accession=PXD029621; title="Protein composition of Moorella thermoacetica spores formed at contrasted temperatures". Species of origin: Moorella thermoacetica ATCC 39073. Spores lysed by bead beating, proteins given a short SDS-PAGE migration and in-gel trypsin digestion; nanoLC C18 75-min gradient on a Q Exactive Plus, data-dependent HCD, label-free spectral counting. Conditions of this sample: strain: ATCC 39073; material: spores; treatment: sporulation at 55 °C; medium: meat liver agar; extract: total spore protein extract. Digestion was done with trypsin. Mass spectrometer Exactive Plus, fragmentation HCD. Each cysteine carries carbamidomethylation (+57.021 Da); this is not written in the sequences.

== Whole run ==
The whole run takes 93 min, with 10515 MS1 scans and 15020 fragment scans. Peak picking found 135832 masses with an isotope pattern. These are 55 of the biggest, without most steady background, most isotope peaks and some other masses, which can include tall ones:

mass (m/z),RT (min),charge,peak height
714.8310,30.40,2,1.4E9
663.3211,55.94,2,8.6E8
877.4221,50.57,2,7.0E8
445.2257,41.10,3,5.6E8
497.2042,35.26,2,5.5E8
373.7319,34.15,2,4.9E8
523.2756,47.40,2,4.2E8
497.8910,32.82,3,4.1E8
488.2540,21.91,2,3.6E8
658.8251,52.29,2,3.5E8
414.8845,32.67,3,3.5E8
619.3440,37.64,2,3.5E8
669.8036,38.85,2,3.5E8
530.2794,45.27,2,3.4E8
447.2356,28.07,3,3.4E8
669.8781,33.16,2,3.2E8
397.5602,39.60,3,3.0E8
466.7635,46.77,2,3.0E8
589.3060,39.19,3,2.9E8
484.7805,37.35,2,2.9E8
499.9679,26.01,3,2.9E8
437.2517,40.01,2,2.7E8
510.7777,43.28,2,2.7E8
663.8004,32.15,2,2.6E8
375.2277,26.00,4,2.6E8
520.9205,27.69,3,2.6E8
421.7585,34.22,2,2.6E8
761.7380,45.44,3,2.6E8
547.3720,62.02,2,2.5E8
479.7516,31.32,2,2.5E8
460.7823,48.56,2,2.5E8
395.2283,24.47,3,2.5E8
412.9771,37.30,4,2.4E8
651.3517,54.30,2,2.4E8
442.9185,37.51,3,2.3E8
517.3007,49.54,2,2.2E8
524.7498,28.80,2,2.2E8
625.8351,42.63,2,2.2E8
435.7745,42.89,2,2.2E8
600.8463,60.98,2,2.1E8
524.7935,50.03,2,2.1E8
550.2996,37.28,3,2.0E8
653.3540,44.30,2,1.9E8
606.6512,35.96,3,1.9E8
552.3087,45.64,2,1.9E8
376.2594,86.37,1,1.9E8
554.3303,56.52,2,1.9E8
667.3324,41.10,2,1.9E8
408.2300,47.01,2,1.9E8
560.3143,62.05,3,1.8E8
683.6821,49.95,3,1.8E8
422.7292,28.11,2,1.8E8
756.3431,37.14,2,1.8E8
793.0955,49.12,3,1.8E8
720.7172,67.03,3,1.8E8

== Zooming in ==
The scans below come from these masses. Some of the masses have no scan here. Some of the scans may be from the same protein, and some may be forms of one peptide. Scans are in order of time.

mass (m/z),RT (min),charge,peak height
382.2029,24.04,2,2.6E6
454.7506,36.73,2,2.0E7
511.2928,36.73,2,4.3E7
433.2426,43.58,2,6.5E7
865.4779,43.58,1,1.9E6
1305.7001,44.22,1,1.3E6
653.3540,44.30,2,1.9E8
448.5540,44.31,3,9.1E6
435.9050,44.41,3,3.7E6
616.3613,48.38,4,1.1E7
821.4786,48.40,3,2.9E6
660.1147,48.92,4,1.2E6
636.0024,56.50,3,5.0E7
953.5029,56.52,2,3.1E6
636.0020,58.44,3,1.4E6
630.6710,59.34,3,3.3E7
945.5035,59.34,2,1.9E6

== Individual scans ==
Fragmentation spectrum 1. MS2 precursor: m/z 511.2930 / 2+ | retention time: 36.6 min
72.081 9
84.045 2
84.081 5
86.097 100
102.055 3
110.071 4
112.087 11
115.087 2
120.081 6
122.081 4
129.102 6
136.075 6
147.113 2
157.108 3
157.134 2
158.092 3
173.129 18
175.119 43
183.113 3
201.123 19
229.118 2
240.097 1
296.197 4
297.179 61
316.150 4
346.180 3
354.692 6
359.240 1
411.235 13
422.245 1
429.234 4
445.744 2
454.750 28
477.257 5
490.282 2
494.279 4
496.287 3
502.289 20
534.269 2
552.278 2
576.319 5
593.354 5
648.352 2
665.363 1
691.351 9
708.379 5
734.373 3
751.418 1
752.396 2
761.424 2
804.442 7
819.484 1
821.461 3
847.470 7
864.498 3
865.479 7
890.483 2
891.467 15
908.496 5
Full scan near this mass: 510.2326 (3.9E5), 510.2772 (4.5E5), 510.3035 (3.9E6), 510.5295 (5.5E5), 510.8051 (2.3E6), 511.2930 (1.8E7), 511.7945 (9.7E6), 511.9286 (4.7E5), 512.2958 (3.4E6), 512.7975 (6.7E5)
What it could be: {"ISLDVYRR": "99%"}
From: Formate--tetrahydrofolate ligase (fhs, Q2RM91)
Peak annotations: immonium V (72.081); immonium L/I (86.097); immonium R-NH3 (112.087); immonium Y (136.075); y1-H2O (157.108); y1-NH3 (158.092); a2 (173.129); y1 (175.119); b2-H2O (183.113); b2 (201.123); internal LD (229.118); b3-H2O (296.197); y4^2+ (297.179); internal SLD (316.150); y5-NH3^2+ (346.180); y5^2+ (354.692); y6^2+ (411.235); b4 (429.234); y7-H2O^2+ (445.744); y7^2+ (454.750); y3-NH3 (477.257); y3 (494.279); prec-H2O^2+ (502.289); internal DVYR (534.269); y4-NH3 (576.319); y4 (593.354); y5-NH3 (691.351); y5 (708.379); y6-NH3 (804.442); y6 (821.461); b7 (847.470); y7-H2O (890.483); y7-NH3 (891.467); y7 (908.496)

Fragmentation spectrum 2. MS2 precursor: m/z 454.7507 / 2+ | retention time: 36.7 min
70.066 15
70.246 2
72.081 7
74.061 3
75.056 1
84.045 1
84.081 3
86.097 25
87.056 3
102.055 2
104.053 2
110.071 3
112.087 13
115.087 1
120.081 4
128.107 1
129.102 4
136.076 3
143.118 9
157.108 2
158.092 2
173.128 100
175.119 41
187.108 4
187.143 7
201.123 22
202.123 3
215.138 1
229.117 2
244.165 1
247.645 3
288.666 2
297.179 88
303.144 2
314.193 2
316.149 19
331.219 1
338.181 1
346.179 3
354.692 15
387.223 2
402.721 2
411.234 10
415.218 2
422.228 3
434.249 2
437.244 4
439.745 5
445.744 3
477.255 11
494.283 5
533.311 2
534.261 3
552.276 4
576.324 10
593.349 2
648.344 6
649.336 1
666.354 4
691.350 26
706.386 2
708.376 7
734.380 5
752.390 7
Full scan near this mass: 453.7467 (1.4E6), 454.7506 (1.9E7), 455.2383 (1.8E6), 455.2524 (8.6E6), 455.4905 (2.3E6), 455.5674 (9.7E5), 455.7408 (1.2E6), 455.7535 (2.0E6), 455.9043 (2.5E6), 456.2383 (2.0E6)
Compared with scan 1, this peptide measures about 113.08 Da lighter. The two peak together, so the shorter may have broken off the longer in the ion source. The peaks in common include that scan's y1, y3, y4, y4^2+, y5, y5^2+ and y6^2+. Moved by the same mass: that scan's b4 to 316.149 (b3 here), b7 to 734.380 (b6 here).
What it could be: {"SLDVYRR": "99%"}
From: Formate--tetrahydrofolate ligase (fhs, Q2RM91)
Peak annotations: immonium V (72.081); immonium L/I (86.097); immonium R-NH3 (112.087); immonium Y (136.076); y1-H2O (157.108); y1-NH3 (158.092); a2 (173.128); y1 (175.119); b2 (201.123); internal LD (229.117); y4-NH3^2+ (288.666); y4^2+ (297.179); y2-NH3 (314.193); b3 (316.149); y2 (331.219); y5-NH3^2+ (346.179); y5^2+ (354.692); a4 (387.223); y6-NH3^2+ (402.721); y6^2+ (411.234); b4 (415.218); prec-H2O^2+ (445.744); y3-NH3 (477.255); y3 (494.283); y4-NH3 (576.324); y4 (593.349); y5-NH3 (691.350); a6 (706.386); y5 (708.376); b6 (734.380)

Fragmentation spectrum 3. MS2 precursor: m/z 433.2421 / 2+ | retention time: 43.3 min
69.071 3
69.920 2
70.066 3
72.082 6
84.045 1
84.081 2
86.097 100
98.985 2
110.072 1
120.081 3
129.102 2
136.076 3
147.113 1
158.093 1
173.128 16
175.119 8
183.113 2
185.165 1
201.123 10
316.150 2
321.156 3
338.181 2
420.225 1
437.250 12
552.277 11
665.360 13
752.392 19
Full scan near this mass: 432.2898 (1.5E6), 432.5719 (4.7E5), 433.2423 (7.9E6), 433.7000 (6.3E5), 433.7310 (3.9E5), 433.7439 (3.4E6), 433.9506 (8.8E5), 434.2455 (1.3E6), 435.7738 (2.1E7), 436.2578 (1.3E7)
Compared with scan 1, the neutral mass is about 156.10 Da lighter. The peaks in common include that scan's b2 and y1. Moved by the same mass: scan 1's y3 to 338.181 (y2 here), y4 to 437.250 (y3 here), y5 to 552.277 (y4 here), y6 to 665.360 (y5 here), y7 to 752.392 (y6 here).
What it could be: {"ISLDVYR": "99%"}
From: Formate--tetrahydrofolate ligase (fhs, Q2RM91)
Peak annotations: immonium V (72.082); immonium L/I (86.097); immonium Y (136.076); y1-NH3 (158.093); a2 (173.128); y1 (175.119); b2-H2O (183.113); b2 (201.123); internal SLD (316.150); y2-NH3 (321.156); y2 (338.181); y3-NH3 (420.225); y3 (437.250); y4 (552.277); y5 (665.360); y6 (752.392)

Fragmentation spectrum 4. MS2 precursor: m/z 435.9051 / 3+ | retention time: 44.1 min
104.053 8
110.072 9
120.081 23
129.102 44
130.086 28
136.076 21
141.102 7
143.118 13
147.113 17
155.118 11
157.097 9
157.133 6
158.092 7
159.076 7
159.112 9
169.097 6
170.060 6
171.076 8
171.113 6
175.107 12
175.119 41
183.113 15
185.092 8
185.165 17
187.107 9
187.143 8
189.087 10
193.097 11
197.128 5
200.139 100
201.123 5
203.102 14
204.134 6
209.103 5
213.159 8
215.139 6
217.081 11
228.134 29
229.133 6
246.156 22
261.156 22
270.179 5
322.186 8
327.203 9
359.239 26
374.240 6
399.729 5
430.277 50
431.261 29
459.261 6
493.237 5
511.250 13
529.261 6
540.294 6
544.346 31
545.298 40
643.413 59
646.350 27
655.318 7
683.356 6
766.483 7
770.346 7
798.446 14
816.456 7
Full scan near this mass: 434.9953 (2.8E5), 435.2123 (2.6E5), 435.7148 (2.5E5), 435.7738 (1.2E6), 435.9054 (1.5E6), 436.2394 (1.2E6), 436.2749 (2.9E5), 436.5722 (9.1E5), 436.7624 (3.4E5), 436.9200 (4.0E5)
What it could be: {"TTTSVGLTDALAR": "99%"}
From: Formate--tetrahydrofolate ligase (fhs, Q2RM91)
Peak annotations: y1-NH3 (158.092); a2 (175.107); y1 (175.119); b2-H2O (185.092); b2 (203.102); y2 (246.156); internal VGL (270.179); y3 (359.239); y8-H2O^2+ (399.729); y4 (430.277); b6-H2O (529.261); y5 (545.298); y6 (646.350); y8-H2O (798.446); y8 (816.456)

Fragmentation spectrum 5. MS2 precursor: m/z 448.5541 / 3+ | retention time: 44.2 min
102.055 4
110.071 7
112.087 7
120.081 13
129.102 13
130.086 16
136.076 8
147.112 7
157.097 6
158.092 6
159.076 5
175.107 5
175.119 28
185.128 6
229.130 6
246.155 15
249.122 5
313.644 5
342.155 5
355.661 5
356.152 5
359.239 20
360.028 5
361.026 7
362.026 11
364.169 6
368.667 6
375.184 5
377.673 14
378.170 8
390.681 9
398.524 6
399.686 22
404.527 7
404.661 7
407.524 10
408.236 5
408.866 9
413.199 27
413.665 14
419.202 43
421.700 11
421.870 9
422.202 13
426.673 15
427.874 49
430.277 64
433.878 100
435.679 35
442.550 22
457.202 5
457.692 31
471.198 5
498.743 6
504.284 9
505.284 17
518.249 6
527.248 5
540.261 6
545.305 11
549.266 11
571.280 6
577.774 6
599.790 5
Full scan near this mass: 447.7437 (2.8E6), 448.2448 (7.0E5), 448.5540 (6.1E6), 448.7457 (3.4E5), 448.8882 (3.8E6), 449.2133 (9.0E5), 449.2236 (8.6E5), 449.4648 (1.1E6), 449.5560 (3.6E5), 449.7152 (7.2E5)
What it could be: {"TTTSVGLTDALAR with a calcium ion in place of two protons (+37.947 Da); the site is not settled": "40%", "other": "60%"}
From: Formate--tetrahydrofolate ligase (fhs, Q2RM91), if the peptide is right
Peak annotations: immonium R-NH3 (112.087); y1-NH3 (158.092); a2 (175.107); y1 (175.119); y2-NH3 (229.130); y2 (246.155); y3 (359.239); y7-NH3^2+ (390.681); y4 (430.277); prec-H2O^3+ (442.550); y11^2+ (571.280)

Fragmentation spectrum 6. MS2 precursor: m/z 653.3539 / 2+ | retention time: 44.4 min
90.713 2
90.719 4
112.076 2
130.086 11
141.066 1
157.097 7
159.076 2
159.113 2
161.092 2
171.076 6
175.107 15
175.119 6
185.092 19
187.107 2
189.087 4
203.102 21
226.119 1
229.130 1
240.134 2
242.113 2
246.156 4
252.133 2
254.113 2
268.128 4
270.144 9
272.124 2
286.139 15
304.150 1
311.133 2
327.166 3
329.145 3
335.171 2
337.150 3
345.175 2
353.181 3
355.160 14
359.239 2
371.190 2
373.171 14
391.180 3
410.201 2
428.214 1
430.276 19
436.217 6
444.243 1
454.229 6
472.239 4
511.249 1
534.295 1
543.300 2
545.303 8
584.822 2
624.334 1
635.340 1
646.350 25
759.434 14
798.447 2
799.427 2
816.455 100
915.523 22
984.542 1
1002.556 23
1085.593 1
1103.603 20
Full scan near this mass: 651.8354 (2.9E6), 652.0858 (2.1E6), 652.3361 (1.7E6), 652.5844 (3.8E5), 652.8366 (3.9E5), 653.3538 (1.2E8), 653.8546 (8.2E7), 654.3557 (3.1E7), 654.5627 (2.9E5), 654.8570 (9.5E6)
The same neutral mass as scan 4, in a different charge state and at about the same time. Shared peaks include that scan's b2, y1, y2, y3, y4, y5, y6 and y8.
What it could be: {"TTTSVGLTDALAR": "99%"}
From: Formate--tetrahydrofolate ligase (fhs, Q2RM91)
Peak annotations: internal VG (157.097); internal SV-CO (159.113); internal TS-CO (161.092); internal TS-H2O (171.076); a2 (175.107); y1 (175.119); b2-H2O (185.092); internal SV (187.107); internal TS (189.087); b2 (203.102); y2-NH3 (229.130); y2 (246.156); b3-H2O (286.139); b3 (304.150); internal TSVG (345.175); y3 (359.239); internal DALA (371.190); b4-H2O (373.171); b4 (391.180); y4 (430.276); b5-H2O (472.239); y11-H2O^2+ (543.300); y5 (545.303); y6 (646.350); y7 (759.434); y8-H2O (798.447); y8-NH3 (799.427); y8 (816.455); y9 (915.523); y10-H2O (984.542); y10 (1002.556); y11-H2O (1085.593); y11 (1103.603)

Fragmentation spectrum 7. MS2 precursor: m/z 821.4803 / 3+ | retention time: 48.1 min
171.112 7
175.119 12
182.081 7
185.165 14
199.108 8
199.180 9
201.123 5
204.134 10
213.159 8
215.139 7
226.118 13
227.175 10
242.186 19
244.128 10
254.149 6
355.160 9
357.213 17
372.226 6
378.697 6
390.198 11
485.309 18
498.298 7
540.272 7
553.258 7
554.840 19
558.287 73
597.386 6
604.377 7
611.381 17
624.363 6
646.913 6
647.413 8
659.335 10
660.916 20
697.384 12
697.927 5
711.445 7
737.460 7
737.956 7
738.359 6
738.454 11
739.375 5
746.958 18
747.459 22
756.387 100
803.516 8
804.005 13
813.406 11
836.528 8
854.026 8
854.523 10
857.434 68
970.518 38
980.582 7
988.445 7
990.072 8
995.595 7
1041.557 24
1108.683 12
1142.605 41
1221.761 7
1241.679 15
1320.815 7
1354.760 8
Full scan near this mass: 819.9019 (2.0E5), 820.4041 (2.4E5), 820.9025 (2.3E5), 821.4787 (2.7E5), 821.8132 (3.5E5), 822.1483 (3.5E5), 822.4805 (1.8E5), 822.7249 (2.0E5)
What it could be: {"LKDKPDGKLILVTAITPTPAGEGK": "99%"}
From: Formate--tetrahydrofolate ligase (fhs, Q2RM91)
Peak annotations: internal TP-CO (171.112); internal LV-CO (185.165); internal TP (199.108); internal LI-CO (199.180); internal VT (201.123); y2 (204.134); internal LV (213.159); internal IT (215.139); internal PAG (226.118); internal LI (227.175); b2 (242.186); internal KD (244.128); internal PAGE (355.160); b3 (357.213); internal KDK (372.226); y8^2+ (378.697); y4 (390.198); b4 (485.309); b9^2+ (498.298); y6-H2O (540.272); internal PTPAGE (553.258); b10^2+ (554.840); y6 (558.287); b11^2+ (611.381); y7 (659.335); b12^2+ (660.916); b6 (697.384); b13^2+ (711.445); b14-H2O^2+ (737.956); b14-NH3^2+ (738.454); b14^2+ (746.958); b14^2+ M+1 (747.459); y8 (756.387); b16^2+ (854.026); b16^2+ M+1 (854.523); y9 (857.434); y10 (970.518); b9 (995.595); y11 (1041.557); b10 (1108.683); y12 (1142.605); b11 (1221.761); y13 (1241.679); b12 (1320.815); y14 (1354.760)

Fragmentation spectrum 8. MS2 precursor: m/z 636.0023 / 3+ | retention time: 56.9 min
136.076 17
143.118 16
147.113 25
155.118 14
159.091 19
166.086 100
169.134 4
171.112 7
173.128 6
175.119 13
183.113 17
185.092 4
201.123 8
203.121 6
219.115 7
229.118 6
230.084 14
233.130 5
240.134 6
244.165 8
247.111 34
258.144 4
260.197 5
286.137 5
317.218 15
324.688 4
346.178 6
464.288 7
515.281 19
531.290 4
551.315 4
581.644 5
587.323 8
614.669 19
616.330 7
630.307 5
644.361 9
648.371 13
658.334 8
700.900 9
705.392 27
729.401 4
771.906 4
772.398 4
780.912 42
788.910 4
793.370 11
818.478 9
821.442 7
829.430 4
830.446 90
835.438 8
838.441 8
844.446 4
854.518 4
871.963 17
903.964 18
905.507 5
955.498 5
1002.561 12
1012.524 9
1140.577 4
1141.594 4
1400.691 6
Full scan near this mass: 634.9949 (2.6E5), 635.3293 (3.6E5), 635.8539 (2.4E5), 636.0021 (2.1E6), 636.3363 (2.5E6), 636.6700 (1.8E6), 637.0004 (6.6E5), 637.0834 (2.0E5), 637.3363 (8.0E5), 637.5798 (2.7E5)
What it could be: {"VM[Oxidation]VCLREPSLGPSFGIK": "99%"}
From: Formate--tetrahydrofolate ligase (fhs, Q2RM91)
Peak annotations: internal LG-CO (143.118); y1 (147.113); internal LG (171.112); internal SL-CO (173.128); b2-CH4SO (183.113); internal PS (185.092); internal SL (201.123); a2 (219.115); internal SLG-H2O (240.134); b2 (247.111); internal SLG (258.144); y2 (260.197); y3 (317.218); y6^2+ (324.688); b3 (346.178); y4 (464.288); y5 (551.315); prec-CH4SO^3+ (614.669); y12^2+ (644.361); y6 (648.371); y13^2+ (700.900); y7 (705.392); y14-H2O^2+ (771.906); y14-NH3^2+ (772.398); y14^2+ (780.912); y8 (818.478); y15-H2O^2+ (821.442); y15^2+ (830.446); y16-CH4SO^2+ (871.963); y16^2+ (903.964); y9 (905.507); y10 (1002.561)

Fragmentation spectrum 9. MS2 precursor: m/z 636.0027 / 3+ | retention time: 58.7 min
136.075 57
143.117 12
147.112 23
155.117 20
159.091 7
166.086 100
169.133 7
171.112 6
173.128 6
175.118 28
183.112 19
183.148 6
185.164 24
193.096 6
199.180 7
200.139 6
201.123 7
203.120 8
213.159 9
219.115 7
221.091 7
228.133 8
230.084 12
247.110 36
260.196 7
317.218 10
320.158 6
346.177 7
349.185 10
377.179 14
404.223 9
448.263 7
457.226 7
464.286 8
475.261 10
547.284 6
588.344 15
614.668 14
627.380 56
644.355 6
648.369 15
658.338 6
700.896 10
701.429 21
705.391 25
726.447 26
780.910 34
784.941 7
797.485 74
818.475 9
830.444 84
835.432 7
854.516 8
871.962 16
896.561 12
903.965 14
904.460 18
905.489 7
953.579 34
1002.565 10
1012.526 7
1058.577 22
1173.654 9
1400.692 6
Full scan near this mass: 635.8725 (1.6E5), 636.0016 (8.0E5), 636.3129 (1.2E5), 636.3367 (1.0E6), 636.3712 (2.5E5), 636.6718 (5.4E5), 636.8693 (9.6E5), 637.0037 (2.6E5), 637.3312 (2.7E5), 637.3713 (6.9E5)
The same precursor as scan 8, but 2 min later. Shared peaks include that scan's y7, y8, y10, y12^2+, y13^2+, y14^2+, y15^2+ and y16^2+.
What it could be: {"VM[Oxidation]VCLREPSLGPSFGIK": "99%"}
From: Formate--tetrahydrofolate ligase (fhs, Q2RM91)
Peak annotations: y1 (147.112); b2-CH4SO (183.112); a2 (219.115); b2 (247.110); y2 (260.196); y3 (317.218); b3 (346.177); y4 (464.286); prec-CH4SO^3+ (614.668); y12^2+ (644.355); y6 (648.369); y13^2+ (700.896); y7 (705.391); y14^2+ (780.910); y8 (818.475); y15^2+ (830.444); y16-CH4SO^2+ (871.962); y16^2+ (903.965); y16^2+ M+1 (904.460); y10 (1002.565)
Another precursor seems to contribute: VGYGVAVPEIIR [z=2] - y1 (175.118); b3 (320.158); b4 (377.179); b6 (547.284); y5 (627.380); y6 (726.447); y7 (797.485); y9 (953.579); y11 (1173.654)

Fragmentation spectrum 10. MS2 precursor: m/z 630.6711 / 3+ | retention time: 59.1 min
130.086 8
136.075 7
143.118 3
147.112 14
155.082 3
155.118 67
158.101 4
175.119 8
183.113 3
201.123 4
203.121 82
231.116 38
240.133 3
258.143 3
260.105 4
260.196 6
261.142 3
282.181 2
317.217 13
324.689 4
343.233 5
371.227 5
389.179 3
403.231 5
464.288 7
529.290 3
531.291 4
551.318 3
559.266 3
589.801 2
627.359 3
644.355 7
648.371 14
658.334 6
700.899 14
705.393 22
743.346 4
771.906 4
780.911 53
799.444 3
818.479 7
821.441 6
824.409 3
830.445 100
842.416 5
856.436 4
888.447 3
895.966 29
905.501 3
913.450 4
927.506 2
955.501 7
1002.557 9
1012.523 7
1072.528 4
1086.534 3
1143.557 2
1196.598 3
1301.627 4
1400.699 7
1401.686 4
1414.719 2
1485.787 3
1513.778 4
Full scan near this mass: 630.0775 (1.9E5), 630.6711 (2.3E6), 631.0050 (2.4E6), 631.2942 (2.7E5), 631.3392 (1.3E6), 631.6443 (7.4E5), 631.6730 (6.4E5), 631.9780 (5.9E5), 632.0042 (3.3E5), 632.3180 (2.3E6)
Relative to scan 8, this peptide measures about 15.99 Da lighter. Recurring here: scan 8's y7, y8, y9, y10, y12^2+, y13^2+, y14^2+ and y15^2+. Shifted by that mass, divided by the ion's charge: that scan's b2 to 231.116, y16^2+ to 895.966.
What it could be: {"VMVCLREPSLGPSFGIK": "99%"}
From: Formate--tetrahydrofolate ligase (fhs, Q2RM91)
Peak annotations: y1-NH3 (130.086); y1 (147.112); internal GP (155.082); internal SL-H2O (183.113); internal SL (201.123); a2 (203.121); b2 (231.116); internal SLG-H2O (240.133); internal SLG (258.143); internal VC (260.105); y2 (260.196); y3 (317.217); y6^2+ (324.689); internal GPSF (389.179); y4 (464.288); internal VCLR (529.290); y5 (551.318); internal CLRE (559.266); y12^2+ (644.355); y6 (648.371); y13^2+ (700.899); y7 (705.393); y14-H2O^2+ (771.906); y14^2+ (780.911); y8 (818.479); y15-H2O^2+ (821.441); y15^2+ (830.445); b7 (888.447); y16^2+ (895.966); y9 (905.501); y10 (1002.557); b9 (1072.528)

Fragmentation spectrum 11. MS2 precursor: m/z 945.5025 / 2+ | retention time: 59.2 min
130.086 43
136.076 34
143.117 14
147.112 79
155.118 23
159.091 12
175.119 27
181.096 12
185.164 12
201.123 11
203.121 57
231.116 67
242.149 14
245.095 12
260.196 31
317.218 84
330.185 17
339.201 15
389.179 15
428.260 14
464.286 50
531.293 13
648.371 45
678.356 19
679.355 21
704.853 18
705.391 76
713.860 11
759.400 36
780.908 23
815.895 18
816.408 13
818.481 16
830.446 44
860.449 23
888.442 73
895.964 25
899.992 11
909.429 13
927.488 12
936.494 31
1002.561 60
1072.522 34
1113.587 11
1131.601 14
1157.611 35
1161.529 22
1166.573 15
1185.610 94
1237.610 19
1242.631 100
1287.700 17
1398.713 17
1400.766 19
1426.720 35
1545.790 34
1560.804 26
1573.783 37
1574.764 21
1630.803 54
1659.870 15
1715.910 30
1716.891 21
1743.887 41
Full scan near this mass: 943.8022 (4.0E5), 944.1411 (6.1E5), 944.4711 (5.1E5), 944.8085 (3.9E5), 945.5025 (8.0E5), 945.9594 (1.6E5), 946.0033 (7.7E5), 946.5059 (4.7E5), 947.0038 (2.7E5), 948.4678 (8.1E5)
Same neutral mass as scan 10, at another charge and at about the same time. The peaks in common include that scan's y4, y6, y7, y8, y10, y14^2+, y15^2+ and y16^2+.
What it could be: {"VMVCLREPSLGPSFGIK": "99%"}
From: Formate--tetrahydrofolate ligase (fhs, Q2RM91)
Peak annotations: y1-NH3 (130.086); y1 (147.112); internal SL (201.123); a2 (203.121); b2 (231.116); y2 (260.196); y3 (317.218); b3 (330.185); internal GPSF (389.179); y4 (464.286); y6 (648.371); b13-H2O^2+ (704.853); y7 (705.391); b13^2+ (713.860); b6 (759.400); y14^2+ (780.908); y8 (818.481); y15^2+ (830.446); a7 (860.449); b7 (888.442); y16^2+ (895.964); prec-H2O^2+ (936.494); y10 (1002.561); b9 (1072.522); y11-H2O (1113.587); y11 (1131.601); a10 (1157.611); b10 (1185.610); b11 (1242.631); y12 (1287.700); a13 (1398.713); b13 (1426.720); a14 (1545.790); y14 (1560.804); b14 (1573.783); b15 (1630.803); y15 (1659.870); b16 (1743.887)

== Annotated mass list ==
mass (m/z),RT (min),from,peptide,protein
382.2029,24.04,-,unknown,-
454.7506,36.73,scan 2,SLDVYRR,fhs
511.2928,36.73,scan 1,ISLDVYRR,fhs
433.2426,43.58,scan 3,ISLDVYR,fhs
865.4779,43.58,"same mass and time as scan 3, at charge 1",ISLDVYR,fhs
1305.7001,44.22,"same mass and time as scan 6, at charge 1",TTTSVGLTDALAR,fhs
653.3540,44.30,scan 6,TTTSVGLTDALAR,fhs
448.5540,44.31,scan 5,TTTSVGLTDALAR with a calcium ion in place of two protons (+37.947 Da); the site is not settled (only a guess),"fhs, if the peptide is right"
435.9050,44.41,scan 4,TTTSVGLTDALAR,fhs
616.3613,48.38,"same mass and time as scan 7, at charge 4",LKDKPDGKLILVTAITPTPAGEGK,fhs
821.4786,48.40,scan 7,LKDKPDGKLILVTAITPTPAGEGK,fhs
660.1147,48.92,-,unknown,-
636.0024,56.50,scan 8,VM[Oxidation]VCLREPSLGPSFGIK,fhs
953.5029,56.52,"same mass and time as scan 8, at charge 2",VM[Oxidation]VCLREPSLGPSFGIK,fhs
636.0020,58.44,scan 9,VM[Oxidation]VCLREPSLGPSFGIK,fhs
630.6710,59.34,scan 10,VMVCLREPSLGPSFGIK,fhs
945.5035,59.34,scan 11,VMVCLREPSLGPSFGIK,fhs

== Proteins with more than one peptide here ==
- Scans 1, 2, 3, 4, 6, 7, 8, 9, 10 and 11: 6 peptides of Formate--tetrahydrofolate ligase (fhs, Q2RM91). These scans cover residues 43-87 and 92-108 of its 559 residues. Scan 5 may belong here too.